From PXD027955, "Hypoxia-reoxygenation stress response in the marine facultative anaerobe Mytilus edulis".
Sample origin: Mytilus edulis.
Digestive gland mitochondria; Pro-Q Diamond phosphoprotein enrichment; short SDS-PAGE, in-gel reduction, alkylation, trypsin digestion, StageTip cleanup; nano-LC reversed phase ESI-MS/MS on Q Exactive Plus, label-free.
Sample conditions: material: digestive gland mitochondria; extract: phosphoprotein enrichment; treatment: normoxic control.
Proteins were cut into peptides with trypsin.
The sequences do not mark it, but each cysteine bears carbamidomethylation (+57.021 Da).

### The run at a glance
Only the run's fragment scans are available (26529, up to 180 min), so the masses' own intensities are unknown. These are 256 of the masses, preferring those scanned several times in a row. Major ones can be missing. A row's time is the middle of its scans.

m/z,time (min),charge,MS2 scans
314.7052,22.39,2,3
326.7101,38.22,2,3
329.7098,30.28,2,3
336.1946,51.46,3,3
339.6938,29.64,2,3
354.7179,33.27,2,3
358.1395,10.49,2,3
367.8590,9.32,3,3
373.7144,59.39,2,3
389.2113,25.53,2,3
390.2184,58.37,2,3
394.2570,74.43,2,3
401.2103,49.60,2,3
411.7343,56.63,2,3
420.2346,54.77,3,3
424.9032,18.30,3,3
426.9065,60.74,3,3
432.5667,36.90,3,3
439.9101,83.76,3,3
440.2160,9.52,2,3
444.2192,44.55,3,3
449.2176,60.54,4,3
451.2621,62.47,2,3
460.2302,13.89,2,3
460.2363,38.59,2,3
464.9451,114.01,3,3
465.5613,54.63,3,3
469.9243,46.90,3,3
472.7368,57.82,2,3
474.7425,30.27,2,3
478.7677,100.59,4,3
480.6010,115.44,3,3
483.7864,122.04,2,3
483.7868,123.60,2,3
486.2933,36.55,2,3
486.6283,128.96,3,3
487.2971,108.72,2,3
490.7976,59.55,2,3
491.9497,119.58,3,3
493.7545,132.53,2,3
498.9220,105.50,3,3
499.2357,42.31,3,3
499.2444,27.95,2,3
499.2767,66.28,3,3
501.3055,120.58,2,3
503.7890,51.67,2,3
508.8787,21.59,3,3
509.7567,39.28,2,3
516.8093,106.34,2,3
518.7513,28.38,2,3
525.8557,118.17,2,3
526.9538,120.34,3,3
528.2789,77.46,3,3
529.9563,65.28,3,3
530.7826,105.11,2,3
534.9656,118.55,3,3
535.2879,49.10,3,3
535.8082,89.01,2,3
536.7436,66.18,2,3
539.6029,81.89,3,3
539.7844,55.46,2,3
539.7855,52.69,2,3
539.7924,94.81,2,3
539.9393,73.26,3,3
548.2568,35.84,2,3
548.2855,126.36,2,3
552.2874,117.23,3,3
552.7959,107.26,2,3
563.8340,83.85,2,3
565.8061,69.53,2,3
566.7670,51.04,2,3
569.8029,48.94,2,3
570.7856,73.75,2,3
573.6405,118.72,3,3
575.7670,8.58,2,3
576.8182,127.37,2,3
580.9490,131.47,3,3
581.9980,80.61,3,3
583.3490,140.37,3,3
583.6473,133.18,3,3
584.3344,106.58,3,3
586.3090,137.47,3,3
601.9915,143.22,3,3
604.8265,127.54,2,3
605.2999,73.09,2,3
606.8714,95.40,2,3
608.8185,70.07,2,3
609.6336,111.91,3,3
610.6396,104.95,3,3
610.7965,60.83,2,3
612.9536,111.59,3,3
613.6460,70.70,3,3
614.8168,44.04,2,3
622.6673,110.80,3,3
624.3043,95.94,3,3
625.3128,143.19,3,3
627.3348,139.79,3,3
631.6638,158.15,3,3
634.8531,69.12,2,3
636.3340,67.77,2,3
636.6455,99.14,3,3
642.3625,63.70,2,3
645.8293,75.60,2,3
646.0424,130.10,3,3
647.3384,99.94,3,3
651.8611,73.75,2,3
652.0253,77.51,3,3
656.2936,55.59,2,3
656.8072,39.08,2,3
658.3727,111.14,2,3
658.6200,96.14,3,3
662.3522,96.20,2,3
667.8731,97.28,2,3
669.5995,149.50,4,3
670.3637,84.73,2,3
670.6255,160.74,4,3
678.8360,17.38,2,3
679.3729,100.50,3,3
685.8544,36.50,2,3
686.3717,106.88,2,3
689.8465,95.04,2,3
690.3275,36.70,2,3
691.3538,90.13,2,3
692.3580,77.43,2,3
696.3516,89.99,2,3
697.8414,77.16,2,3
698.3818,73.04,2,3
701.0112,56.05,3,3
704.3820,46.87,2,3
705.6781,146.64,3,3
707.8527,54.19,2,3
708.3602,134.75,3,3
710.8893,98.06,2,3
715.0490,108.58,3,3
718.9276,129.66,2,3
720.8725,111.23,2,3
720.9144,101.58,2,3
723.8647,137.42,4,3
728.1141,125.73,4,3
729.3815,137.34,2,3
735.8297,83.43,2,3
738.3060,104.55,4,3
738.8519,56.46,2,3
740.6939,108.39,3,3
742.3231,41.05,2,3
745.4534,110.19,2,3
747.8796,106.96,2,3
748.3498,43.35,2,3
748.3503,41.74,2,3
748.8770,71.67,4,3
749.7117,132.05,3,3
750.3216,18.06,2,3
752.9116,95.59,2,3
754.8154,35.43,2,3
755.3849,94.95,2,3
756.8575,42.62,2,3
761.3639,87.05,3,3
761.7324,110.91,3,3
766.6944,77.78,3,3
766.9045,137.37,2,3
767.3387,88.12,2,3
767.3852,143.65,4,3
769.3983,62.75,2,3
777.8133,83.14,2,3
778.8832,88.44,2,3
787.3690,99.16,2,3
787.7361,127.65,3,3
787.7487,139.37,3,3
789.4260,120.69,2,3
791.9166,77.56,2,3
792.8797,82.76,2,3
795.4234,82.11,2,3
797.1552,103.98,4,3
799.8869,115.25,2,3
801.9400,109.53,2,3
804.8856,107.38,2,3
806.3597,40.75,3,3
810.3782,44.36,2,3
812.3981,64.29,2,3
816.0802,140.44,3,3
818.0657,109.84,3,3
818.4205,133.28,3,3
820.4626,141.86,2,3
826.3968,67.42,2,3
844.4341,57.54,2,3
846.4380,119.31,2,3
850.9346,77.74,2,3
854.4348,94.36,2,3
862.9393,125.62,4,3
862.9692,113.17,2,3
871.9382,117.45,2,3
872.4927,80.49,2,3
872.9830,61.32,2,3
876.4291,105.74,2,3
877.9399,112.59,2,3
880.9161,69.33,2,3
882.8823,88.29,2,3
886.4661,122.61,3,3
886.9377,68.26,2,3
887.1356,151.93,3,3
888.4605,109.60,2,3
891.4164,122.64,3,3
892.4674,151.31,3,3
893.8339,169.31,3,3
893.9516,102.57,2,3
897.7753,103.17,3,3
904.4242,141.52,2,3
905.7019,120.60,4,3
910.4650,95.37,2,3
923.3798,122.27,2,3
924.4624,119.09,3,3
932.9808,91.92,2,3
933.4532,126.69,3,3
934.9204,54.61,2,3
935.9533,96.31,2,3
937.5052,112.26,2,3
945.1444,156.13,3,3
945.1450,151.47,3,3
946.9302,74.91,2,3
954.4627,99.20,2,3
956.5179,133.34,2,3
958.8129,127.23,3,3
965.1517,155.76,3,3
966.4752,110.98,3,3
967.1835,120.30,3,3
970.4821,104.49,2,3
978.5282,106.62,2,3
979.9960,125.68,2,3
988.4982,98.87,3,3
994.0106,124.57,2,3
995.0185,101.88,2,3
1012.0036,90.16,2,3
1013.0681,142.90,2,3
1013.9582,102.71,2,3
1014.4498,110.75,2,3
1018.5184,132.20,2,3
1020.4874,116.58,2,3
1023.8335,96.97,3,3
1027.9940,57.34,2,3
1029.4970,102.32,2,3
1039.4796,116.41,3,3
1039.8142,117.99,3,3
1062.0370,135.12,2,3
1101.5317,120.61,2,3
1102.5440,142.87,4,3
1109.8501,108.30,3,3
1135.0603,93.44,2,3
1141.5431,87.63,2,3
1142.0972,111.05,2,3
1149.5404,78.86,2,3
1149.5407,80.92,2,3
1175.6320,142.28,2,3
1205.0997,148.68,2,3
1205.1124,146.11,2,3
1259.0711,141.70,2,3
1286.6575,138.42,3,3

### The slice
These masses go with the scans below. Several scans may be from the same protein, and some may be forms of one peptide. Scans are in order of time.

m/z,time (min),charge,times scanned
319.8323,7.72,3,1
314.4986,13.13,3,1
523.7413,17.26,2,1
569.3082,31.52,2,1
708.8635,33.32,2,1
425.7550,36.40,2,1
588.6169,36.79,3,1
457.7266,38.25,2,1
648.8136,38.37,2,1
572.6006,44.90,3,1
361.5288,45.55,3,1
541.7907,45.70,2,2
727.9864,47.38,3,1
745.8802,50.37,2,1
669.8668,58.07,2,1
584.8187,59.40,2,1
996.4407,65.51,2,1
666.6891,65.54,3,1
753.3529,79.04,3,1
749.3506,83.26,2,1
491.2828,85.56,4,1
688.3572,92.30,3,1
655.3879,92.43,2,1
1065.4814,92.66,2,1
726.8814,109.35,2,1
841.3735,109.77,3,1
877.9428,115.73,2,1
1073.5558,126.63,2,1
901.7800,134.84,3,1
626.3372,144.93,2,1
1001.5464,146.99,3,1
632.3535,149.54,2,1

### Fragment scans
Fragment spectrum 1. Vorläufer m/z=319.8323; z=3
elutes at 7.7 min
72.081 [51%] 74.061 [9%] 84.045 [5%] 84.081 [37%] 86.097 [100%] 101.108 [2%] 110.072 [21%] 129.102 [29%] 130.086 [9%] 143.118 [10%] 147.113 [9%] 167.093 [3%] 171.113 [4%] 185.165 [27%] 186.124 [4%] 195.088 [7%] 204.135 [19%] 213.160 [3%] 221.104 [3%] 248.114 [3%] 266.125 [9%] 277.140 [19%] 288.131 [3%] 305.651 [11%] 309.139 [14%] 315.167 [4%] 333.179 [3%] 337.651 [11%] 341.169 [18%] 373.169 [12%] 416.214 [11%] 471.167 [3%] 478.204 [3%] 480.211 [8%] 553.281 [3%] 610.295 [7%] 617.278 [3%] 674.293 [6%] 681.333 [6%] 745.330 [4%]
Candidate sequences:
1. LVAGHM[Oxidation]EGK (prob. 0.99)
Explained peaks: [(72.081, "immonium V"), (74.061, "y1 2+"), (84.045, "immonium E-H2O"), (84.081, "immonium K-NH3"), (86.097, "immonium L/I"), (101.108, "immonium K"), (110.072, "immonium H"), (129.102, "y1-H2O"), (130.086, "y1-NH3"), (143.118, "int(VA-CO)"), (147.113, "y1"), (167.093, "y3 2+"), (171.113, "int(VA)"), (185.165, "a2"), (186.124, "y2-H2O"), (195.088, "int(GH)"), (204.135, "y2"), (213.160, "b2"), (266.125, "int(AGH)"), (277.140, "y5-CH4SO 2+"), (305.651, "y6-CH4SO 2+"), (309.139, "y5 2+"), (315.167, "y3-H2O"), (333.179, "y3"), (337.651, "y6 2+"), (341.169, "y7-CH4SO 2+"), (373.169, "y7 2+"), (416.214, "y4-CH4SO"), (471.167, "int(GHM[Oxidation]E)"), (480.211, "y4"), (610.295, "y6-CH4SO"), (617.278, "y5"), (674.293, "y6"), (681.333, "y7-CH4SO"), (745.330, "y7")]

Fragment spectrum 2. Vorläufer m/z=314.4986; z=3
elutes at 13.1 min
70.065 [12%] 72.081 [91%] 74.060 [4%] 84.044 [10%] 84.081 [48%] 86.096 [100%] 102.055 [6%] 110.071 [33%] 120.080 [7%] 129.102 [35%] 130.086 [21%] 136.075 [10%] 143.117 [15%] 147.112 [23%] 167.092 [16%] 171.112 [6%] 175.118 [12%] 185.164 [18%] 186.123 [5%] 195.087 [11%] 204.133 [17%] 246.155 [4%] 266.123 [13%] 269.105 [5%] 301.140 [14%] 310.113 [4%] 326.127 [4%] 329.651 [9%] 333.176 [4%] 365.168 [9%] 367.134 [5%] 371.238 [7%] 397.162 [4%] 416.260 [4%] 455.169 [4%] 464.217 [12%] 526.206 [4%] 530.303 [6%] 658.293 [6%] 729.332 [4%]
Compared with scan 1, the neutral mass is about 16.00 Da lighter. Shared peaks include that scan's y1, y1 2+, y2, y3 and y3 2+. Shifted by that mass, divided by the ion's charge: scan 1's y4 to 464.217, y5 2+ to 301.140, y6 to 658.293, y6 2+ to 329.651, y7 to 729.332.
Candidate sequences:
1. LVAGHMEGK (prob. 0.90)
Explained peaks: [(72.081, "immonium V"), (74.060, "y1 2+"), (84.044, "immonium E-H2O"), (84.081, "immonium K-NH3"), (86.096, "immonium L/I"), (102.055, "immonium E"), (110.071, "immonium H"), (129.102, "y1-H2O"), (130.086, "y1-NH3"), (143.117, "int(VA-CO)"), (147.112, "y1"), (167.092, "y3 2+"), (171.112, "int(VA)"), (185.164, "a2"), (186.123, "y2-H2O"), (195.087, "int(GH)"), (204.133, "y2"), (266.123, "int(AGH)"), (269.105, "int(HM)"), (301.140, "y5 2+"), (326.127, "int(GHM)"), (329.651, "y6 2+"), (333.176, "y3"), (365.168, "y7 2+"), (397.162, "int(AGHM)"), (455.169, "int(GHME)"), (464.217, "y4"), (658.293, "y6"), (729.332, "y7")]

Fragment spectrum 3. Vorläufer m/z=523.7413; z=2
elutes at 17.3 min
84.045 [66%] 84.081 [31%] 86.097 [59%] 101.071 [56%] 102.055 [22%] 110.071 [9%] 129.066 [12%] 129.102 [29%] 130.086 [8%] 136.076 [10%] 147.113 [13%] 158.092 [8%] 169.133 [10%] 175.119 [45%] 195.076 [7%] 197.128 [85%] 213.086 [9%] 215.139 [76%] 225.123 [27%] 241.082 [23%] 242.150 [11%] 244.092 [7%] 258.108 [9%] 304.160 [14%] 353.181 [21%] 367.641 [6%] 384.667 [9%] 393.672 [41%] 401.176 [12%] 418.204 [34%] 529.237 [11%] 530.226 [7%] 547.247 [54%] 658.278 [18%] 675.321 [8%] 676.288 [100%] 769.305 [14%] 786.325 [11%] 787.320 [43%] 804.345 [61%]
Candidate sequences:
1. ELQEENER (prob. 0.99)
Explained peaks: [(84.045, "immonium E-H2O"), (86.097, "immonium L/I"), (101.071, "immonium Q"), (102.055, "a1"), (158.092, "y1-NH3"), (175.119, "y1"), (215.139, "a2"), (225.123, "b2-H2O"), (242.150, "int(LQ)"), (244.092, "int(EN)"), (258.108, "int(QE)"), (304.160, "y2"), (353.181, "b3-H2O"), (393.672, "y6-H2O 2+"), (401.176, "y3-NH3"), (418.204, "y3"), (529.237, "y4-H2O"), (547.247, "y4"), (658.278, "y5-H2O"), (676.288, "y5"), (787.320, "y6-NH3"), (804.345, "y6")]

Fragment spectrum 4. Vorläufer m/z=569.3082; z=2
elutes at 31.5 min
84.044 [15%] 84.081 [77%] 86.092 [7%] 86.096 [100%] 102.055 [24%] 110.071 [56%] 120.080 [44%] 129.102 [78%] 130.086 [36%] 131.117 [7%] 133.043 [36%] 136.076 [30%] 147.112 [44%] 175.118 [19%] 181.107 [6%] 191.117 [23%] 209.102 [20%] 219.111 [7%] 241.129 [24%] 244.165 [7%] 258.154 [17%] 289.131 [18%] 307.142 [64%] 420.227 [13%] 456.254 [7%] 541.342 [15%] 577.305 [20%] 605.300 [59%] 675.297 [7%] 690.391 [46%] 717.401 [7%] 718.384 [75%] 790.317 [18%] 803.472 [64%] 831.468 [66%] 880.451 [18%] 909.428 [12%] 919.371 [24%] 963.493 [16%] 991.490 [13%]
Candidate sequences:
1. TRPSYILCK (prob. 0.99)
Explained peaks: [(84.081, "immonium K-NH3"), (86.096, "immonium L/I"), (129.102, "y1-H2O"), (130.086, "y1-NH3"), (133.043, "immonium C(cam)"), (136.076, "immonium Y"), (147.112, "y1"), (241.129, "b2-NH3"), (258.154, "b2"), (289.131, "y2-H2O"), (307.142, "y2"), (420.227, "y3"), (577.305, "a5"), (605.300, "b5"), (690.391, "a6"), (718.384, "b6"), (803.472, "a7"), (831.468, "b7"), (880.451, "y7"), (991.490, "b8")]

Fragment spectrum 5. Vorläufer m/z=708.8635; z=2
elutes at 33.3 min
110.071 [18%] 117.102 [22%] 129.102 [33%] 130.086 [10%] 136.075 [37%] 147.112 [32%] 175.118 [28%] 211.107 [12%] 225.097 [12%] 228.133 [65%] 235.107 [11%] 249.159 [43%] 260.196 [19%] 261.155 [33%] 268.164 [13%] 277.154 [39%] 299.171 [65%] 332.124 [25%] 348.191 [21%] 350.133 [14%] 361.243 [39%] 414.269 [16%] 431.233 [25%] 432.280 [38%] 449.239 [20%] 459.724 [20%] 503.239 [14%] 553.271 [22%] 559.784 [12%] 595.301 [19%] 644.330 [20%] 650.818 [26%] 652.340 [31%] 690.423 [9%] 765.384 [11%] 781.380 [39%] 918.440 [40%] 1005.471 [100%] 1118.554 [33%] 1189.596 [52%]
Candidate sequences:
1. VQAISHEVYSQR (prob. 0.99)
Explained peaks: [(110.071, "immonium H"), (136.075, "immonium Y"), (175.118, "y1"), (211.107, "b2-NH3"), (225.097, "int(SH)"), (228.133, "b2"), (299.171, "b3"), (459.724, "y7 2+"), (503.239, "y8 2+"), (553.271, "y4"), (559.784, "y9 2+"), (595.301, "y10 2+"), (650.818, "y11-NH3 2+"), (652.340, "y5"), (765.384, "b7"), (781.380, "y6"), (918.440, "y7"), (1005.471, "y8"), (1118.554, "y9"), (1189.596, "y10")]

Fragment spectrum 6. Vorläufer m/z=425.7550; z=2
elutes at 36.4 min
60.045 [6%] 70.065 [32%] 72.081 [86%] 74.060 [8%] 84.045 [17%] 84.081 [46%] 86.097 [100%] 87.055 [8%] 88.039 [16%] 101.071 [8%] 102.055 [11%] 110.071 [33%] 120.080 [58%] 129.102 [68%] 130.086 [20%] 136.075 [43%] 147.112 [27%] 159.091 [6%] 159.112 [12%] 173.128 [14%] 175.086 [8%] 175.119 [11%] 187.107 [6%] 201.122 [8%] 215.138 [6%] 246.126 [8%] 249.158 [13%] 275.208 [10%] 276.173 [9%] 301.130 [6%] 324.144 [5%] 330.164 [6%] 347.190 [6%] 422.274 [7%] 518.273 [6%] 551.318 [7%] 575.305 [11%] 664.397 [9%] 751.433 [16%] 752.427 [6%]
Candidate sequences:
1. VSLEFKK (prob. 0.99)
Explained peaks: [(60.045, "immonium S"), (72.081, "immonium V"), (84.045, "immonium E-H2O"), (84.081, "immonium K-NH3"), (86.097, "immonium L/I"), (102.055, "immonium E"), (120.080, "immonium F"), (129.102, "y1-H2O"), (130.086, "y1-NH3"), (147.112, "y1"), (159.112, "a2"), (173.128, "int(SL-CO)"), (187.107, "b2"), (201.122, "int(SL)"), (275.208, "y2"), (330.164, "int(SLE)"), (422.274, "y3"), (551.318, "y4"), (664.397, "y5"), (751.433, "y6")]

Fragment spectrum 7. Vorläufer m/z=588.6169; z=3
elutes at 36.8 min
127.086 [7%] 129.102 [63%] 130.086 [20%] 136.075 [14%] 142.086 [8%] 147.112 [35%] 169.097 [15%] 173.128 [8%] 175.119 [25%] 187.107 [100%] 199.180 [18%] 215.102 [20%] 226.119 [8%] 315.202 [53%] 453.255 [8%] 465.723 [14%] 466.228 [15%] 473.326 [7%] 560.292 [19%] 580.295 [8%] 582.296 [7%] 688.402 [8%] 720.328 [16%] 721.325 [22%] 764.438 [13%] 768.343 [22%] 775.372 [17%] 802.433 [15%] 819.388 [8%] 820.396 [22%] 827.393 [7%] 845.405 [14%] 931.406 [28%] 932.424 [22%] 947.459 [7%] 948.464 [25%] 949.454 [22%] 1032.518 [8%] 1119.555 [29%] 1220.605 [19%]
Candidate sequences:
1. DVGSNATSTENKADNLK (prob. 0.90)
Explained peaks: [(129.102, "y1-H2O"), (130.086, "y1-NH3"), (147.112, "y1"), (187.107, "a2"), (215.102, "b2"), (560.292, "y10 2+"), (688.402, "y6"), (775.372, "y15 2+"), (802.433, "y7"), (1032.518, "y9"), (1119.555, "y10"), (1220.605, "y11")]

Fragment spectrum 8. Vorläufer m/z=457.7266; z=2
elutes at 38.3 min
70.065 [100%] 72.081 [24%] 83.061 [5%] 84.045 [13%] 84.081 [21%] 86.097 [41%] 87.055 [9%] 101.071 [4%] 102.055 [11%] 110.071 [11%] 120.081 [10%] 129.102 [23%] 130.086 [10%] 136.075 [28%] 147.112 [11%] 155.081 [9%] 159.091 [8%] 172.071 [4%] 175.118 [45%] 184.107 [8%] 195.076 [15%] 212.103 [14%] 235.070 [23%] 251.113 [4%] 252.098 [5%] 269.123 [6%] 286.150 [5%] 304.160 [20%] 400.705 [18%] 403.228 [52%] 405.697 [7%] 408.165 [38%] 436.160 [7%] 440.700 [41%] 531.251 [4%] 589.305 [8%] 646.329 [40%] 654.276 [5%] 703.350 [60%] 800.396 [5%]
Candidate sequences:
1. NPGGWVER (prob. 0.99)
Explained peaks: [(70.065, "immonium P"), (72.081, "immonium V"), (84.045, "immonium E-H2O"), (87.055, "a1"), (102.055, "immonium E"), (155.081, "int(PG)"), (159.091, "immonium W"), (175.118, "y1"), (184.107, "a2"), (195.076, "b2-NH3"), (212.103, "b2"), (251.113, "b3-H2O"), (252.098, "b3-NH3"), (269.123, "b3"), (286.150, "y2-H2O"), (304.160, "y2"), (400.705, "y7 2+"), (403.228, "y3"), (589.305, "y4"), (646.329, "y5"), (703.350, "y6"), (800.396, "y7")]

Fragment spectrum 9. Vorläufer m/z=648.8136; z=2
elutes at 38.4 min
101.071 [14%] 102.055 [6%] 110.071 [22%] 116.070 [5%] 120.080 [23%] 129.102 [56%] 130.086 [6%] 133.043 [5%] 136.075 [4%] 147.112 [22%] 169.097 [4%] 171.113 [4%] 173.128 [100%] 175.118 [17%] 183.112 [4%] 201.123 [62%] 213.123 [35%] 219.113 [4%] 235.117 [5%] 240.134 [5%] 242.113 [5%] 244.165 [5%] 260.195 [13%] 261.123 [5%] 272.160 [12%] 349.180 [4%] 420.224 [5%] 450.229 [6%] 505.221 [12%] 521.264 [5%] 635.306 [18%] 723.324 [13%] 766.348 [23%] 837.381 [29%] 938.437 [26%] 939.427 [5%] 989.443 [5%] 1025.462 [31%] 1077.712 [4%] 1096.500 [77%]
Candidate sequences:
1. TVASTAMNATSSR (prob. 0.99)
Explained peaks: [(171.113, "int(VA)"), (173.128, "a2"), (175.118, "y1"), (183.112, "b2-H2O"), (201.123, "b2"), (244.165, "a3"), (272.160, "b3"), (349.180, "y3"), (450.229, "y4"), (521.264, "y5"), (635.306, "y6"), (766.348, "y7"), (837.381, "y8"), (938.437, "y9"), (1025.462, "y10"), (1096.500, "y11")]

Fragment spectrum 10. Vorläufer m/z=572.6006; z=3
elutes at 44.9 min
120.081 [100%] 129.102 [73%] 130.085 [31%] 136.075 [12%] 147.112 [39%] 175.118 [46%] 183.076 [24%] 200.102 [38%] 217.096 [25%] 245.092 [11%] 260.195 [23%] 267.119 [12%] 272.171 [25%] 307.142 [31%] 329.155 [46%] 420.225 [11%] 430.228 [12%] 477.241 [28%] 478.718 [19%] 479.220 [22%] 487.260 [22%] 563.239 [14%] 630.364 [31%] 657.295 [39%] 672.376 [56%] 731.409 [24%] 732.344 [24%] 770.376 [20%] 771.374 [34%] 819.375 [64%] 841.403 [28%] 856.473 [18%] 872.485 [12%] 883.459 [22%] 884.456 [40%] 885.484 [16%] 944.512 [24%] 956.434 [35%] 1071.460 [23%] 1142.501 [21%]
Candidate sequences:
1. FNQALADHSNMTNPR (prob. 0.99)
Explained peaks: [(120.081, "immonium F"), (175.118, "y1"), (245.092, "b2-NH3"), (272.171, "y2"), (478.718, "y8 2+"), (479.220, "y8 2+ 13C"), (487.260, "y4"), (563.239, "y10-NH3 2+"), (732.344, "y6"), (819.375, "y7"), (956.434, "y8"), (1071.460, "y9"), (1142.501, "y10")]

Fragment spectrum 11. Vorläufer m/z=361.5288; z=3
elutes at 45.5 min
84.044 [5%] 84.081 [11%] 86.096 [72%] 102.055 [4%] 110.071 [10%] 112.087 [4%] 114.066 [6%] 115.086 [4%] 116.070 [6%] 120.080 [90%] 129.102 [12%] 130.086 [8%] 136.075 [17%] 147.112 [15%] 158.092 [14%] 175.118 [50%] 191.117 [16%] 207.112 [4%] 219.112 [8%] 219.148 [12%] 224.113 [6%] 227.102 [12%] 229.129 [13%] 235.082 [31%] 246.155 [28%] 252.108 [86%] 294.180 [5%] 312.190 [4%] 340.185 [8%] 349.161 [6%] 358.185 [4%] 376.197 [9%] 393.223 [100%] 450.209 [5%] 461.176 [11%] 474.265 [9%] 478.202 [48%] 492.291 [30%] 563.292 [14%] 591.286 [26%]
Candidate sequences:
1. NHPEIVFAR (prob. 0.99)
Explained peaks: [(84.044, "immonium E-H2O"), (86.096, "immonium L/I"), (102.055, "immonium E"), (110.071, "immonium H"), (112.087, "immonium R-NH3"), (120.080, "immonium F"), (158.092, "y1-NH3"), (175.118, "y1"), (191.117, "int(FA-CO)"), (219.112, "int(FA)"), (224.113, "a2"), (227.102, "int(PE)"), (229.129, "y2-NH3"), (235.082, "b2-NH3"), (246.155, "y2"), (252.108, "b2"), (340.185, "int(PEI)"), (349.161, "b3"), (376.197, "y3-NH3"), (393.223, "y3"), (450.209, "a4"), (461.176, "b4-NH3"), (478.202, "b4"), (492.291, "y4"), (563.292, "a5"), (591.286, "b5")]

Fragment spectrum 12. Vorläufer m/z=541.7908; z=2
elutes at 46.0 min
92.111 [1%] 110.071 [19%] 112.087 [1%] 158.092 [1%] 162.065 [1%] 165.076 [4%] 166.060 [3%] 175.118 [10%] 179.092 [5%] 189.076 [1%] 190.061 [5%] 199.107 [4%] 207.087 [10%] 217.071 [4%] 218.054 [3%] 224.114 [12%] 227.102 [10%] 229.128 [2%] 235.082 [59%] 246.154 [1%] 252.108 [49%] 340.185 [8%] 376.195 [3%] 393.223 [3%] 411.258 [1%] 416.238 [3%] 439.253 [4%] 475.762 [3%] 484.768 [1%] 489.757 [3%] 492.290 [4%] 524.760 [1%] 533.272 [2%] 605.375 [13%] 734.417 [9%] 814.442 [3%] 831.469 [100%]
Same neutral mass as scan 11, at another charge and at about the same time. Recurring here: scan 11's b2, y1, y2, y3 and y4.
Candidate sequences:
1. NHPEIVFAR (prob. 0.99)
Explained peaks: [(110.071, "immonium H"), (112.087, "immonium R-NH3"), (158.092, "y1-NH3"), (175.118, "y1"), (199.107, "int(PE-CO)"), (224.114, "a2"), (227.102, "int(PE)"), (229.128, "y2-NH3"), (235.082, "b2-NH3"), (246.154, "y2"), (252.108, "b2"), (340.185, "int(PEI)"), (376.195, "y3-NH3"), (393.223, "y3"), (416.238, "y7 2+"), (439.253, "int(PEIV)"), (475.762, "y8-H2O 2+"), (484.768, "y8 2+"), (492.290, "y4"), (533.272, "prec-NH3 2+"), (605.375, "y5"), (734.417, "y6"), (814.442, "y7-NH3"), (831.469, "y7")]

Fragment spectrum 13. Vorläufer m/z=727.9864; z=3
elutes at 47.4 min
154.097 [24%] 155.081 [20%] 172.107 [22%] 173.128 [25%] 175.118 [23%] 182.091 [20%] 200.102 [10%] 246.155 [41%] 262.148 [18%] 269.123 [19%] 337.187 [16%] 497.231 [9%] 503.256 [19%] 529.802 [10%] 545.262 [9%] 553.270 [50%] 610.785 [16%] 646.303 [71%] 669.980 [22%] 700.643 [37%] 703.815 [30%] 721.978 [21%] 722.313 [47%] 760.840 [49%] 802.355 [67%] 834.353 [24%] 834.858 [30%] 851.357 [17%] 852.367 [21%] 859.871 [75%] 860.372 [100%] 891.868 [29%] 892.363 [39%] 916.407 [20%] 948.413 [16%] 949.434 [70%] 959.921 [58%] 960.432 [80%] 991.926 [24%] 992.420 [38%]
Candidate sequences:
1. QASLDM[Oxidation]NDADRPYGEQEAR (prob. 0.99)
Explained peaks: [(172.107, "a2"), (175.118, "y1"), (182.091, "b2-H2O"), (200.102, "b2"), (246.155, "y2"), (269.123, "b3-H2O"), (497.231, "b5-H2O"), (503.256, "y4"), (553.270, "y9 2+"), (610.785, "y10 2+"), (646.303, "y11 2+"), (703.815, "y12 2+"), (721.978, "prec-H2O 3+"), (722.313, "prec-NH3 3+"), (760.840, "y13 2+"), (802.355, "y14-CH4SO 2+"), (834.353, "y14 2+"), (834.858, "y14 2+ 13C"), (859.871, "y15-CH4SO 2+"), (860.372, "y15-CH4SO 2+ 13C"), (891.868, "y15 2+"), (892.363, "y15 2+ 13C"), (916.407, "y16-CH4SO 2+"), (948.413, "y16 2+"), (949.434, "y8"), (959.921, "y17-CH4SO 2+"), (960.432, "y17-CH4SO 2+ 13C"), (991.926, "y17 2+"), (992.420, "y17 2+ 13C")]

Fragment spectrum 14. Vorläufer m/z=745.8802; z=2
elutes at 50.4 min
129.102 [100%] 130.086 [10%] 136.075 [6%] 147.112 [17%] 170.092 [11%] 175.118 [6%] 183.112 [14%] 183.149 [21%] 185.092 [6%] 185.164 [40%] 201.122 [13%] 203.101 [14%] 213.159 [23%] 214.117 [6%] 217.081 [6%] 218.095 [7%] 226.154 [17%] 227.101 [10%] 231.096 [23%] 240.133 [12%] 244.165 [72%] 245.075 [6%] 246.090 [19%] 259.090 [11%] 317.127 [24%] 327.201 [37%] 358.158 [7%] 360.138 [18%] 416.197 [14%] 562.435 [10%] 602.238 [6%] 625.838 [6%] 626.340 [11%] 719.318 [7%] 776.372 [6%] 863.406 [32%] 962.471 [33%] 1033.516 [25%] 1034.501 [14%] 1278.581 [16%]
Candidate sequences:
1. IVNMAVSTQTSDPK (prob. 0.99)
Explained peaks: [(129.102, "y1-H2O"), (130.086, "y1-NH3"), (147.112, "y1"), (185.164, "a2"), (213.159, "b2"), (214.117, "int(VN)"), (218.095, "int(NM-CO)"), (226.154, "y2-H2O"), (244.165, "y2"), (246.090, "int(NM)"), (317.127, "int(NMA)"), (327.201, "b3"), (416.197, "int(VNMA)"), (776.372, "y7"), (863.406, "y8"), (962.471, "y9"), (1033.516, "y10"), (1278.581, "y12")]

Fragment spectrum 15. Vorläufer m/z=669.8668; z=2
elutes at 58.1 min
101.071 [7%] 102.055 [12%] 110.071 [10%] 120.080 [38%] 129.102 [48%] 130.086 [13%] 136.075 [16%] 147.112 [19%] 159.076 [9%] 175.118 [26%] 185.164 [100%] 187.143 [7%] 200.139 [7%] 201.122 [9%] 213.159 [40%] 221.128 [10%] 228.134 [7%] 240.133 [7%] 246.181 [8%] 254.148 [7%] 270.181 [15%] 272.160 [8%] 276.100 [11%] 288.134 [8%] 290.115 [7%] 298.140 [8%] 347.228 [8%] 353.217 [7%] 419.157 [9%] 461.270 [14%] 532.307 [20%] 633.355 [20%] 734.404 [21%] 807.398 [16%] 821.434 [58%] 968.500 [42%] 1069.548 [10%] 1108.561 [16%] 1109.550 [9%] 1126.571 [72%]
Candidate sequences:
1. VLGTFSTTANTVK (prob. 0.99)
Explained peaks: [(120.080, "immonium F"), (129.102, "y1-H2O"), (130.086, "y1-NH3"), (147.112, "y1"), (159.076, "int(GT)"), (185.164, "a2"), (201.122, "int(TV)"), (213.159, "b2"), (246.181, "y2"), (254.148, "int(LGT-H2O)"), (270.181, "b3"), (272.160, "int(LGT)"), (347.228, "y3"), (353.217, "b4-H2O"), (461.270, "y4"), (532.307, "y5"), (633.355, "y6"), (734.404, "y7"), (821.434, "y8"), (968.500, "y9"), (1069.548, "y10"), (1108.561, "y11-H2O"), (1109.550, "y11-NH3"), (1126.571, "y11")]

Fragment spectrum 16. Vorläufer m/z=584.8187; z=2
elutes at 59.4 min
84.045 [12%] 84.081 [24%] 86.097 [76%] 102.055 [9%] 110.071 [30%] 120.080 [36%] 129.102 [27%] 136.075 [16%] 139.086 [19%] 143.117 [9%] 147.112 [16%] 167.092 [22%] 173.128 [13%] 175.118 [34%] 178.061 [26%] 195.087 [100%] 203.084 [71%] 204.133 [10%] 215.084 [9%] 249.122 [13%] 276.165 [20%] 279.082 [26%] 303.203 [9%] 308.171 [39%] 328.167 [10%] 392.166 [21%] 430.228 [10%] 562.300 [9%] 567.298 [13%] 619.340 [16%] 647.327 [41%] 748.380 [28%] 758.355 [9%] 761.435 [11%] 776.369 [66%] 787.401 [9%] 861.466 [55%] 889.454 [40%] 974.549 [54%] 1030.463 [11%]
Candidate sequences:
1. GHLLETLETR (prob. 0.99)
Explained peaks: [(84.045, "immonium E-H2O"), (86.097, "immonium L/I"), (102.055, "immonium E"), (110.071, "immonium H"), (167.092, "a2"), (175.118, "y1"), (195.087, "b2"), (276.165, "y2"), (308.171, "b3"), (619.340, "y5"), (748.380, "y6"), (861.466, "y7"), (974.549, "y8")]

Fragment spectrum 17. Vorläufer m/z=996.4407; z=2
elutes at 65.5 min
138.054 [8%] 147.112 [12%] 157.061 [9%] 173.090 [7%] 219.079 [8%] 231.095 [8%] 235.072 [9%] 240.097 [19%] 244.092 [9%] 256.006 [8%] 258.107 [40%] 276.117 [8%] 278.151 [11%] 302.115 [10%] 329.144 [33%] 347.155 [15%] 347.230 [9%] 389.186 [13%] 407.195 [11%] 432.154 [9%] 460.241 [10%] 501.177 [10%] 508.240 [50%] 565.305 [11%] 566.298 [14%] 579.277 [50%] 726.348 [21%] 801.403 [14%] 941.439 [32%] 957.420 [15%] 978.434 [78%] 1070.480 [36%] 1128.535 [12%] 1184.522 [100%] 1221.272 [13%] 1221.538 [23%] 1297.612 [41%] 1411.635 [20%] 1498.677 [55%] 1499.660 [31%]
Candidate sequences:
1. SSTAM[Oxidation]SNINESQFATEMK (prob. 0.99)
Explained peaks: [(147.112, "y1"), (157.061, "b2-H2O"), (173.090, "int(TA)"), (219.079, "int(AM[Oxidation])"), (231.095, "int(TE)"), (235.072, "int(M[Oxidation]S)"), (244.092, "int(NE)"), (258.107, "b3-H2O"), (276.117, "b3"), (278.151, "y2"), (329.144, "b4-H2O"), (347.155, "b4"), (389.186, "y3-H2O"), (407.195, "y3"), (508.240, "y4"), (579.277, "y5"), (726.348, "y6"), (941.439, "y8"), (1070.480, "y9"), (1184.522, "y10"), (1297.612, "y11"), (1411.635, "y12"), (1498.677, "y13")]

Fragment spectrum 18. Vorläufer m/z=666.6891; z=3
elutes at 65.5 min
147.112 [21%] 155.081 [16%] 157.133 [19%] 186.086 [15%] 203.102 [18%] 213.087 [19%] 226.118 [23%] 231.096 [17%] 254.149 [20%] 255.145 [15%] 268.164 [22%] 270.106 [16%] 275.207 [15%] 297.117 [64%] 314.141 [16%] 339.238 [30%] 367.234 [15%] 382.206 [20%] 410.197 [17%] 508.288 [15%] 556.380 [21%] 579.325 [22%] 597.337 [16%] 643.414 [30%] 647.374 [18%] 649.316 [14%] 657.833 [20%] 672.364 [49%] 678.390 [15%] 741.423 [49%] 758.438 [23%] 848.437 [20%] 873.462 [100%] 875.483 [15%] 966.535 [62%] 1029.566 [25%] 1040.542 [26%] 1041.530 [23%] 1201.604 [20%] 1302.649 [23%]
Candidate sequences:
1. QGQIVAVTGDGVN[Deamidated]DSPALKK (prob. 0.99)
Explained peaks: [(147.112, "y1"), (186.086, "b2"), (275.207, "y2"), (297.117, "b3-NH3"), (314.141, "b3"), (410.197, "b4-NH3"), (508.288, "b5-H2O"), (556.380, "y5"), (579.325, "b6-H2O"), (597.337, "b6"), (643.414, "y6"), (678.390, "b7-H2O"), (758.438, "y7"), (873.462, "y8"), (1029.566, "y10"), (1201.604, "y12"), (1302.649, "y13")]

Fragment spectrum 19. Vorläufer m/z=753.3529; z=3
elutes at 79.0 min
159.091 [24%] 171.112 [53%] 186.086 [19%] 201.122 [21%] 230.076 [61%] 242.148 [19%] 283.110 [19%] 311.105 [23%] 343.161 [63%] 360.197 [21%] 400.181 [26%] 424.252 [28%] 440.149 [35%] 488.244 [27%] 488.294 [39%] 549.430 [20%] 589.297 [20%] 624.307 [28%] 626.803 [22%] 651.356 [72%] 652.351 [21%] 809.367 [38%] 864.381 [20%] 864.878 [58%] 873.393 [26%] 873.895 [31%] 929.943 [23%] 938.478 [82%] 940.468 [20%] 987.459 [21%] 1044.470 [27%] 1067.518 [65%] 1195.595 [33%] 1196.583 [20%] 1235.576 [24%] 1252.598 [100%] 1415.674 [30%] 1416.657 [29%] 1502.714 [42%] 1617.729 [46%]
Candidate sequences:
1. AVNDLQDSYGQEWTYGQRK (prob. 0.99)
Explained peaks: [(159.091, "immonium W"), (171.112, "b2"), (186.086, "int(GQ)"), (230.076, "int(ND)"), (242.148, "int(LQ)"), (343.161, "int(NDL)"), (400.181, "b4"), (488.294, "y4"), (589.297, "y9-H2O 2+"), (624.307, "b6-NH3"), (626.803, "y10 2+"), (651.356, "y5"), (809.367, "y13 2+"), (864.381, "y14-H2O 2+"), (864.878, "y14-NH3 2+"), (873.393, "y14 2+"), (873.895, "y14 2+ 13C"), (929.943, "y15 2+"), (938.478, "y7"), (987.459, "y16 2+"), (1044.470, "y17 2+"), (1067.518, "y8"), (1195.595, "y9"), (1235.576, "y10-NH3"), (1252.598, "y10"), (1415.674, "y11"), (1502.714, "y12"), (1617.729, "y13")]

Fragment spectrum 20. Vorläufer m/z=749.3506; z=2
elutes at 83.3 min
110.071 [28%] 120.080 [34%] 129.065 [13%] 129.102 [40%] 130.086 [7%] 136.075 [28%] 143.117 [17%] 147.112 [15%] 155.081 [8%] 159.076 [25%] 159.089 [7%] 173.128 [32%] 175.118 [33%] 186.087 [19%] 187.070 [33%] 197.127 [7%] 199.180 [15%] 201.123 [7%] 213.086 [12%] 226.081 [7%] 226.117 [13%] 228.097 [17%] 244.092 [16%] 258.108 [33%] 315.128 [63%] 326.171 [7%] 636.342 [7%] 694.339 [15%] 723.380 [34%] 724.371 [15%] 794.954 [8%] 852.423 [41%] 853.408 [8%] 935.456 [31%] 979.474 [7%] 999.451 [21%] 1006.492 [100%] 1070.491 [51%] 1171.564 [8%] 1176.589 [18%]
Candidate sequences:
1. DAAGIAM[Oxidation]ESINYAR (prob. 0.99)
Explained peaks: [(129.065, "int(AG)"), (136.075, "immonium Y"), (159.076, "a2"), (173.128, "int(SI-CO)"), (175.118, "y1"), (187.070, "b2"), (201.123, "int(SI)"), (258.108, "b3"), (315.128, "b4"), (636.342, "y5"), (723.380, "y6"), (852.423, "y7"), (935.456, "y8-CH4SO"), (999.451, "y8"), (1006.492, "y9-CH4SO"), (1070.491, "y9"), (1176.589, "y11-CH4SO")]

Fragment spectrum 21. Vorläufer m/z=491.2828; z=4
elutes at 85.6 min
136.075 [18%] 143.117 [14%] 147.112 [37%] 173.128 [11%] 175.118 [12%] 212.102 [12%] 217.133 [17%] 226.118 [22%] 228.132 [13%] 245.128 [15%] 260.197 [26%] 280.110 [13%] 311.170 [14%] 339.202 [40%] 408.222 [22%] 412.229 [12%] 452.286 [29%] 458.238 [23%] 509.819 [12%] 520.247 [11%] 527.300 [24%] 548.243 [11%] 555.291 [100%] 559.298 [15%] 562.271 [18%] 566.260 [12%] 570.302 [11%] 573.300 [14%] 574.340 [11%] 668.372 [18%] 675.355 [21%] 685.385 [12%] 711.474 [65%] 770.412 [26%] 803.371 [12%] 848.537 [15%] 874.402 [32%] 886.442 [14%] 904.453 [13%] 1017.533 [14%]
Candidate sequences:
1. EAKPFIEEAVHPQIIIK (prob. 0.90)
Explained peaks: [(147.112, "y1"), (217.133, "int(PF-CO)"), (226.118, "int(PQ)"), (245.128, "int(PF)"), (260.197, "y2"), (311.170, "b3-H2O"), (339.202, "int(PQI)"), (408.222, "b7 2+"), (452.286, "int(PQII)"), (509.819, "y9 2+"), (555.291, "b5-H2O"), (573.300, "b5"), (574.340, "y10 2+"), (668.372, "b6-H2O"), (711.474, "y6"), (848.537, "y7")]

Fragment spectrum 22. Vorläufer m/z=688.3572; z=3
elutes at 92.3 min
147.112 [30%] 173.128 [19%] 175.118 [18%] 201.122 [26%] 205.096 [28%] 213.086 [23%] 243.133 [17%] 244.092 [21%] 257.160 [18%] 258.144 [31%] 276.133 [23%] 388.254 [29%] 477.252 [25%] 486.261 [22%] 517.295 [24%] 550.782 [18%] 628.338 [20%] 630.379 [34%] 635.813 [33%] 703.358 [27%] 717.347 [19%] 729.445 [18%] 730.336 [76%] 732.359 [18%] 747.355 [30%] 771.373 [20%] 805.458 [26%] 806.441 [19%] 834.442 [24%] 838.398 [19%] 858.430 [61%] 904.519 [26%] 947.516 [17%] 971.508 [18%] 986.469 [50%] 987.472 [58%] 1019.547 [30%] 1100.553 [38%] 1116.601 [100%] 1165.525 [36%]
Candidate sequences:
1. TEDRLDKIESM[Oxidation]VIELQK (prob. 0.90)
Explained peaks: [(147.112, "y1"), (213.086, "b2-H2O"), (243.133, "int(IE)"), (257.160, "y2-H2O"), (258.144, "y2-NH3"), (388.254, "y3"), (477.252, "b8-H2O 2+"), (486.261, "b8 2+"), (517.295, "y4"), (550.782, "b9 2+"), (630.379, "y5"), (717.347, "b12 2+"), (729.445, "y6"), (730.336, "b6"), (838.398, "b14 2+"), (858.430, "b7"), (971.508, "b8"), (1100.553, "b9")]

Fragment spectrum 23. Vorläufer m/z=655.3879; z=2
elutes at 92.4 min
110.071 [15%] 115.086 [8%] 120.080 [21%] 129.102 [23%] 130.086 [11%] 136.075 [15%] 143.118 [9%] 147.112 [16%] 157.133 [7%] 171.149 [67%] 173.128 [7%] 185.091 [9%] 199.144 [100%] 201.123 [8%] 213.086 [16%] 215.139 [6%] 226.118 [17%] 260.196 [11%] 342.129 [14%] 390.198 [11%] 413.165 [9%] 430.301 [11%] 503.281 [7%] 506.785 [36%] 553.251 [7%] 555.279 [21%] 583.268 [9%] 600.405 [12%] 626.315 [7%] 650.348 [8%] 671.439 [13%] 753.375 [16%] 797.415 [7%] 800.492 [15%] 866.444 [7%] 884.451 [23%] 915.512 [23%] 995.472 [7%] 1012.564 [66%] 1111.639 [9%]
Candidate sequences:
1. VVVPDEAGLAVLK (prob. 0.99)
Explained peaks: [(129.102, "y1-H2O"), (130.086, "y1-NH3"), (147.112, "y1"), (171.149, "a2"), (185.091, "int(PD-CO)"), (199.144, "b2"), (213.086, "int(PD)"), (260.196, "y2"), (342.129, "int(PDE)"), (413.165, "int(PDEA)"), (430.301, "y4"), (506.785, "y10 2+"), (583.268, "int(PDEAGL)"), (600.405, "y6"), (671.439, "y7"), (800.492, "y8"), (915.512, "y9"), (1012.564, "y10"), (1111.639, "y11")]

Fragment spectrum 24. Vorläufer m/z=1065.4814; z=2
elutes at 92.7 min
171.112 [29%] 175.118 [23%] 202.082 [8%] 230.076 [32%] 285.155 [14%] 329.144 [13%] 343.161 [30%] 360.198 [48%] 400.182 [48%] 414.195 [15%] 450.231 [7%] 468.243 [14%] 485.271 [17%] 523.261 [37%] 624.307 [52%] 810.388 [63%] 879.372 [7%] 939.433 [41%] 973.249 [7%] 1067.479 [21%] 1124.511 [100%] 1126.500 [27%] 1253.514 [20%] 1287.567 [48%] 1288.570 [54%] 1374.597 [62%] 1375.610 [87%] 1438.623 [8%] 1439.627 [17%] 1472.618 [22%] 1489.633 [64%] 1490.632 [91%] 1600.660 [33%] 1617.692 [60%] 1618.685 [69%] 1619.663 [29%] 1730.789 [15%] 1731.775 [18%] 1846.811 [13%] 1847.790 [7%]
Relative to scan 19, the neutral mass is about 128.09 Da lighter. Shared peaks include that scan's b2 and b4. Moved by the same mass: scan 19's y4 to 360.198 (y3 here), y5 to 523.261 (y4 here), y7 to 810.388 (y6 here), y8 to 939.433 (y7 here), y10 to 1124.511 (y9 here).
Candidate sequences:
1. AVNDLQDSYGQEWTYGQR (prob. 0.99)
Explained peaks: [(171.112, "b2"), (175.118, "y1"), (202.082, "int(ND-CO)"), (230.076, "int(ND)"), (285.155, "b3"), (329.144, "int(VND)"), (343.161, "int(NDL)"), (360.198, "y3"), (400.182, "b4"), (523.261, "y4"), (624.307, "y5"), (810.388, "y6"), (939.433, "y7"), (1067.479, "y8"), (1124.511, "y9"), (1287.567, "y10"), (1288.570, "y10 13C"), (1374.597, "y11"), (1375.610, "y11 13C"), (1472.618, "y12-NH3"), (1489.633, "y12"), (1490.632, "y12 13C"), (1600.660, "y13-NH3"), (1617.692, "y13"), (1618.685, "y13 13C"), (1730.789, "y14")]

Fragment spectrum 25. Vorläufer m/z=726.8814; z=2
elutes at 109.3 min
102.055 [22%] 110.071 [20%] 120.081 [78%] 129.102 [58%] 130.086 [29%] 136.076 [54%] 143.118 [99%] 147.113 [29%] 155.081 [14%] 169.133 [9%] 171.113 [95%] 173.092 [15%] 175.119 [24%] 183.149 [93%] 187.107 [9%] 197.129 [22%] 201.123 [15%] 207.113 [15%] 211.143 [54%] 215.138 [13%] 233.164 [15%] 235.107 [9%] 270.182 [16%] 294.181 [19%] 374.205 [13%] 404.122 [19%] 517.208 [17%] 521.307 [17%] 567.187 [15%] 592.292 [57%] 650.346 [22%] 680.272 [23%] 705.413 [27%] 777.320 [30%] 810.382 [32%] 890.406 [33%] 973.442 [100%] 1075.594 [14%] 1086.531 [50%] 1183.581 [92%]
Candidate sequences:
1. GIVPLYCENIFK (prob. 0.99)
Explained peaks: [(102.055, "immonium E"), (120.081, "immonium F"), (129.102, "y1-H2O"), (130.086, "y1-NH3"), (136.076, "immonium Y"), (143.118, "a2"), (147.113, "y1"), (169.133, "int(VP-CO)"), (171.113, "b2"), (183.149, "int(PL-CO)"), (197.129, "int(VP)"), (211.143, "int(PL)"), (270.182, "b3"), (294.181, "y2"), (374.205, "int(PLY)"), (404.122, "int(CEN)"), (517.208, "int(CENI)"), (521.307, "y4"), (567.187, "int(YCEN)"), (592.292, "y9 2+"), (650.346, "y5"), (777.320, "int(PLYCEN)"), (810.382, "y6"), (973.442, "y7"), (1086.531, "y8"), (1183.581, "y9")]

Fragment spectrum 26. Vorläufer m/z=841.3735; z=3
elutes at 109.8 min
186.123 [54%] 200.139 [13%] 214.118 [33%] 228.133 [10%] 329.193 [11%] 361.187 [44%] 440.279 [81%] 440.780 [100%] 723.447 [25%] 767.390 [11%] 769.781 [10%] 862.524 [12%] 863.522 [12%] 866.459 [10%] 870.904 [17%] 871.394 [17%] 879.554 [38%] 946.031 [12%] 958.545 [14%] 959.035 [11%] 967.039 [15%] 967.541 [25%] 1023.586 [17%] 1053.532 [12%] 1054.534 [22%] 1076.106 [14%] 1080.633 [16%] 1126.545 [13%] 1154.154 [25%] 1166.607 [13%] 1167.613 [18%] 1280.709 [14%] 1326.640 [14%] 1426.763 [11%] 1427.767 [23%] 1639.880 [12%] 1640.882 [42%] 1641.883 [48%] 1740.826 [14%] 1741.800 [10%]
Candidate sequences:
1. GSGIDGM[Oxidation]FPEDEESFDKFGEAIK as its M+1 isotope (prob. 0.35)
Explained peaks: [(870.904, "y15 2+"), (1740.826, "y15")]

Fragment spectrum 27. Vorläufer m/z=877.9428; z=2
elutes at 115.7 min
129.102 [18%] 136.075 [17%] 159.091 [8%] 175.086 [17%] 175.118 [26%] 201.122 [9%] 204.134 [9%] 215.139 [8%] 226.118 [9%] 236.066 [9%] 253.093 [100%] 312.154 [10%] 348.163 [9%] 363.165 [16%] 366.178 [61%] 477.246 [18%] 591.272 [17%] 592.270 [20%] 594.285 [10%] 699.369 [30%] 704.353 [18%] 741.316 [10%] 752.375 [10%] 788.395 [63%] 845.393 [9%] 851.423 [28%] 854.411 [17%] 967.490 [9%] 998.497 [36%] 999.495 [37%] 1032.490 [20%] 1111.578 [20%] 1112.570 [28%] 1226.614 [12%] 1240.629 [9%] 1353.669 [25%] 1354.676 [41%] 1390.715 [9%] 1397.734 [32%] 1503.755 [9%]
Candidate sequences:
1. DHLVEM[Oxidation]LLPVDSWGK (prob. 0.99)
Explained peaks: [(129.102, "y1-H2O"), (159.091, "immonium W"), (204.134, "y2"), (253.093, "b2"), (312.154, "int(PVD)"), (348.163, "b3-H2O"), (366.178, "b3"), (477.246, "y4"), (592.270, "y5"), (594.285, "b5"), (741.316, "b6"), (788.395, "y7"), (854.411, "b7"), (967.490, "b8")]

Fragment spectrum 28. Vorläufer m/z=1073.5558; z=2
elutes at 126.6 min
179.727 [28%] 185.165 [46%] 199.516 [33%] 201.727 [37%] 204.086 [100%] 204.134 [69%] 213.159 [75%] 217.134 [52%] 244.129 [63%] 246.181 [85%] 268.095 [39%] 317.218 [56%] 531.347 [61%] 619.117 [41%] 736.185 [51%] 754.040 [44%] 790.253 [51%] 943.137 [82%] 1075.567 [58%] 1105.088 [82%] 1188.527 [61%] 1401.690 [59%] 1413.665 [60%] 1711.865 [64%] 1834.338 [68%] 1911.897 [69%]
Candidate sequences:
1. VIFPSQDDDNQELITIIGK as its M+1 isotope (prob. 0.50)
Explained peaks: [(185.165, "a2"), (204.134, "y2"), (213.159, "b2"), (317.218, "y3"), (531.347, "y5")]

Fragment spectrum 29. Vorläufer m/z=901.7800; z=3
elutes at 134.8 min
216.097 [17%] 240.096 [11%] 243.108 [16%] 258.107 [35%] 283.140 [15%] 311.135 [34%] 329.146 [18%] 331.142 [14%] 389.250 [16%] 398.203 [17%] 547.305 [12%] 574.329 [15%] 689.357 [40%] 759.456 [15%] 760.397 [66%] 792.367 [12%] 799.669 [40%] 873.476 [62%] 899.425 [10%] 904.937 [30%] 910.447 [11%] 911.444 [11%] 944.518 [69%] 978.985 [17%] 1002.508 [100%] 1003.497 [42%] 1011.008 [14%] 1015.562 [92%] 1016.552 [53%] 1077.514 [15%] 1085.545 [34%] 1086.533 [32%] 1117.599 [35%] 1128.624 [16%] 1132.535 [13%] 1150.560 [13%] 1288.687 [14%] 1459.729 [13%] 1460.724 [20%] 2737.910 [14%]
Candidate sequences:
1. EGAAINQSLSCLGNCIAALADNAGGKK (prob. 0.99)
Explained peaks: [(216.097, "int(QS)"), (240.096, "b3-H2O"), (243.108, "int(NQ)"), (258.107, "b3"), (311.135, "b4-H2O"), (329.146, "b4"), (331.142, "int(CLG)"), (389.250, "y4"), (574.329, "y6"), (689.357, "y7"), (760.397, "y8"), (873.476, "y9"), (910.447, "y18 2+"), (944.518, "y10"), (1015.562, "y11"), (1128.624, "y12"), (1288.687, "y13"), (1459.729, "y15"), (1460.724, "y15 13C")]

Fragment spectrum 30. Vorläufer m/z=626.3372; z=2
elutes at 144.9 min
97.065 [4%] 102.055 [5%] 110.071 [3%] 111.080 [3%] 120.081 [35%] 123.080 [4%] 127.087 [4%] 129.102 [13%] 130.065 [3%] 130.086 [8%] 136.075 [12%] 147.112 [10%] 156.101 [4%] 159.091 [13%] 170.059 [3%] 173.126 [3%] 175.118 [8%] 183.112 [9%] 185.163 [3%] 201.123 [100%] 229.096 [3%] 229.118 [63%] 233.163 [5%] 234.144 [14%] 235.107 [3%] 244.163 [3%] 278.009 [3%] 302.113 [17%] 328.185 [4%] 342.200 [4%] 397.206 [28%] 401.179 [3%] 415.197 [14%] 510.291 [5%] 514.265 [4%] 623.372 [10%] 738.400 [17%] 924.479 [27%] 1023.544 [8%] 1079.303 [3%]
Candidate sequences:
1. DLVWDLIYSK (prob. 0.99)
Explained peaks: [(129.102, "y1-H2O"), (130.086, "y1-NH3"), (136.075, "immonium Y"), (147.112, "y1"), (159.091, "immonium W"), (201.123, "a2"), (229.118, "b2"), (234.144, "y2"), (302.113, "int(WD)"), (328.185, "b3"), (342.200, "int(DLI)"), (397.206, "y3"), (401.179, "int(VWD)"), (415.197, "int(WDL)"), (510.291, "y4"), (514.265, "b4"), (623.372, "y5"), (738.400, "y6"), (924.479, "y7"), (1023.544, "y8")]

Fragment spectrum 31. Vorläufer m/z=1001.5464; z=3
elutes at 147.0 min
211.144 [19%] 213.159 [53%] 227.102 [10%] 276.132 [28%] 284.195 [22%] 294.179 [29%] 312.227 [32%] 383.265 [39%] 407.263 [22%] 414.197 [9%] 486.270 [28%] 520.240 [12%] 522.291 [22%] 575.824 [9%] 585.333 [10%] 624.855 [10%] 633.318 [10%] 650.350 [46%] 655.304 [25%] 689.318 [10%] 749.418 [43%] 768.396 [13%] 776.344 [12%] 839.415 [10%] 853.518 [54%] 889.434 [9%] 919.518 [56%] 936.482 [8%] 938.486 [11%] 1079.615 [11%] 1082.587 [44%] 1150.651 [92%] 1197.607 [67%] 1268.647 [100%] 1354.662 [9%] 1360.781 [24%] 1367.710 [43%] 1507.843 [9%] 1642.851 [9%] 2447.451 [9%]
Candidate sequences:
1. VIVAINKDPEAPIFQVADYGLVQDLFK (prob. 0.99)
Explained peaks: [(211.144, "int(PI)"), (213.159, "b2"), (227.102, "int(PE)"), (276.132, "int(FQ)"), (284.195, "int(IVA)"), (294.179, "y2"), (312.227, "b3"), (383.265, "b4"), (407.263, "y3"), (414.197, "int(QVAD)"), (486.270, "int(PIFQ)"), (522.291, "y4"), (575.824, "b11 2+"), (585.333, "int(PIFQV)"), (633.318, "y5-NH3"), (650.350, "y5"), (749.418, "y6"), (853.518, "b8"), (919.518, "y8"), (1079.615, "b10"), (1082.587, "y9"), (1150.651, "b11"), (1197.607, "y10"), (1268.647, "y11"), (1360.781, "b13"), (1367.710, "y12"), (1507.843, "b14"), (1642.851, "y14")]

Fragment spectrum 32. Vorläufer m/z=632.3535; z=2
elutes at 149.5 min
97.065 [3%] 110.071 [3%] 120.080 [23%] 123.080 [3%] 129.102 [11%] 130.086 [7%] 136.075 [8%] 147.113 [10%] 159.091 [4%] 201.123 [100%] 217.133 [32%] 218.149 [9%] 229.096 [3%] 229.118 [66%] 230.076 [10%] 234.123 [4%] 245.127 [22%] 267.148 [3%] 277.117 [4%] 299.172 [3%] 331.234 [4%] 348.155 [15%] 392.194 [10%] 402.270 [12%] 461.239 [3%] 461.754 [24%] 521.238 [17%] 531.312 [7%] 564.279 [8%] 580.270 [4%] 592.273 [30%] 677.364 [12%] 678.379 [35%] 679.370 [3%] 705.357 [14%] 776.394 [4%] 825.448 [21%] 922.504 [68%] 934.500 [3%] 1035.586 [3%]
Candidate sequences:
1. DLIPFFEALAK (prob. 0.99)
Explained peaks: [(120.080, "immonium F"), (129.102, "y1-H2O"), (130.086, "y1-NH3"), (147.113, "y1"), (201.123, "a2"), (217.133, "int(PF-CO)"), (218.149, "y2"), (229.118, "b2"), (245.127, "int(PF)"), (277.117, "int(FE)"), (331.234, "y3"), (348.155, "int(FEA)"), (392.194, "int(PFF)"), (402.270, "y4"), (461.239, "int(FEAL)"), (461.754, "y8 2+"), (521.238, "int(PFFE)"), (531.312, "y5"), (592.273, "int(PFFEA)"), (678.379, "y6"), (705.357, "int(PFFEAL)"), (825.448, "y7"), (922.504, "y8"), (1035.586, "y9")]

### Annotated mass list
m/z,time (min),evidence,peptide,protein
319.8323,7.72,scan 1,LVAGHM[Oxidation]EGK,PDP (A0A8S3TES0)
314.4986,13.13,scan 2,LVAGHMEGK,PDP (A0A8S3TES0)
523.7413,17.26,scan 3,ELQEENER,Kinesin motor domain-containing protein (A0A8S3R416)
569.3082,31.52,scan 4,TRPSYILCK,Transglutaminase-like domain-containing protein (A0A8S3PUC9)
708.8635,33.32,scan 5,VQAISHEVYSQR,Peroxisomal membrane protein PEX14 (A0A8S3TNN7)
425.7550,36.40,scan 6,VSLEFKK,Transglutaminase-like domain-containing protein (A0A8S3PUC9)
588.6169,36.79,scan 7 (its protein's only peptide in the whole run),DVGSNATSTENKADNLK,AB hydrolase-1 domain-containing protein (A0A8S3SLG0) (rests on one peptide)
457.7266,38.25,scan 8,NPGGWVER,Sodium/potassium-transporting ATPase subunit alpha (A0A8S3QQF6)
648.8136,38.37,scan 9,TVASTAMNATSSR,Kinesin motor domain-containing protein (A0A8S3R416)
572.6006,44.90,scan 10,FNQALADHSNMTNPR,SRPR (A0A8S3TVZ5)
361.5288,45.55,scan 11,NHPEIVFAR,Sodium/potassium-transporting ATPase subunit alpha (A0A8S3QQF6)
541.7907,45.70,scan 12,NHPEIVFAR,Sodium/potassium-transporting ATPase subunit alpha (A0A8S3QQF6)
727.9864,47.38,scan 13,QASLDM[Oxidation]NDADRPYGEQEAR,UBE2Q (A0A8S3SRH1)
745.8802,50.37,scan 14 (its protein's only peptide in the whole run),IVNMAVSTQTSDPK,inx (rests on one peptide)
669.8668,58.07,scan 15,VLGTFSTTANTVK,SRPR (A0A8S3TVZ5)
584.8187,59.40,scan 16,GHLLETLETR,Uncharacterized protein (A0A8S3T7F4)
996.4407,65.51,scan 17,SSTAM[Oxidation]SNINESQFATEMK,Peroxisomal membrane protein PEX14 (A0A8S3TNN7)
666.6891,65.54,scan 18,QGQIVAVTGDGVN[Deamidated]DSPALKK,Sodium/potassium-transporting ATPase subunit alpha (A0A8S3QQF6)
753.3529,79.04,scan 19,AVNDLQDSYGQEWTYGQRK,Sodium/potassium-transporting ATPase subunit alpha (A0A8S3QQF6)
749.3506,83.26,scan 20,DAAGIAM[Oxidation]ESINYAR,SRPR (A0A8S3TVZ5)
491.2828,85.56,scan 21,EAKPFIEEAVHPQIIIK,T-complex protein 1 subunit eta (A0A8S3SY81)
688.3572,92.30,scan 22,TEDRLDKIESM[Oxidation]VIELQK,Peroxisomal membrane protein PEX14 (A0A8S3TNN7)
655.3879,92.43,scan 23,VVVPDEAGLAVLK,Uncharacterized protein (A0A8S3T7F4)
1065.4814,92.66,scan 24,AVNDLQDSYGQEWTYGQR,Sodium/potassium-transporting ATPase subunit alpha (A0A8S3QQF6)
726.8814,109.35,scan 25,GIVPLYCENIFK,Kinesin motor domain-containing protein (A0A8S3R416)
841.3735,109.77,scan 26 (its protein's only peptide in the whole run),GSGIDGM[Oxidation]FPEDEESFDKFGEAIK as its M+1 isotope (only a guess),"EIF3J (A0A8S3SYX5), if the peptide is right (rests on one peptide)"
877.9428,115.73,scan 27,DHLVEM[Oxidation]LLPVDSWGK,IgGFc-binding protein N-terminal domain-containing protein (A0A8S3PQQ0)
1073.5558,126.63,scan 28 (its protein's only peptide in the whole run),VIFPSQDDDNQELITIIGK as its M+1 isotope (uncertain),"Vigilin (A0A8S3T7P4), if the peptide is right (rests on one peptide)"
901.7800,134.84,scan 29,EGAAINQSLSCLGNCIAALADNAGGKK,Kinesin motor domain-containing protein (A0A8S3R416)
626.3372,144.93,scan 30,DLVWDLIYSK,Transglutaminase-like domain-containing protein (A0A8S3PUC9)
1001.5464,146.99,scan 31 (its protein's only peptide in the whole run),VIVAINKDPEAPIFQVADYGLVQDLFK,Electron transfer flavoprotein subunit alpha (A0A8S3Q4T4) (rests on one peptide)
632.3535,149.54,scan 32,DLIPFFEALAK,protein-serine/threonine phosphatase (A0A8S3SSZ2)

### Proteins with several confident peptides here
- Scans 3, 9, 25 and 29: 4 peptides of Kinesin motor domain-containing protein (MEDL_16488, A0A8S3R416). These scans cover residues 100-111, 190-202, 252-278 and 348-355 of its 372 residues.
- Scans 4, 6 and 30: 3 peptides of Transglutaminase-like domain-containing protein (MEDL_2369, A0A8S3PUC9). These scans cover residues 390-405 and 665-674 of its 868 residues.
- Scans 5, 17 and 22: 3 peptides of Peroxisomal membrane protein PEX14 (MEDL_43298, A0A8S3TNN7). These scans cover residues 145-161 and 188-217 of its 230 residues.
- Scans 8, 11, 12, 18, 19 and 24: 5 peptides of Sodium/potassium-transporting ATPase subunit alpha (MEDL_12632, A0A8S3QQF6). These scans cover residues 694-702, 718-737, 904-922 and 1022-1029 of its 1033 residues.
- Scans 10, 15 and 20: 3 peptides of SRPR (MEDL_50233, A0A8S3TVZ5). These scans cover residues 334-346, 456-469 and 525-539 of its 596 residues.
- Scans 16 and 23: 2 peptides of Uncharacterized protein (MEDL_42676, A0A8S3T7F4). These scans cover residues 135-144 and 416-428 of its 580 residues.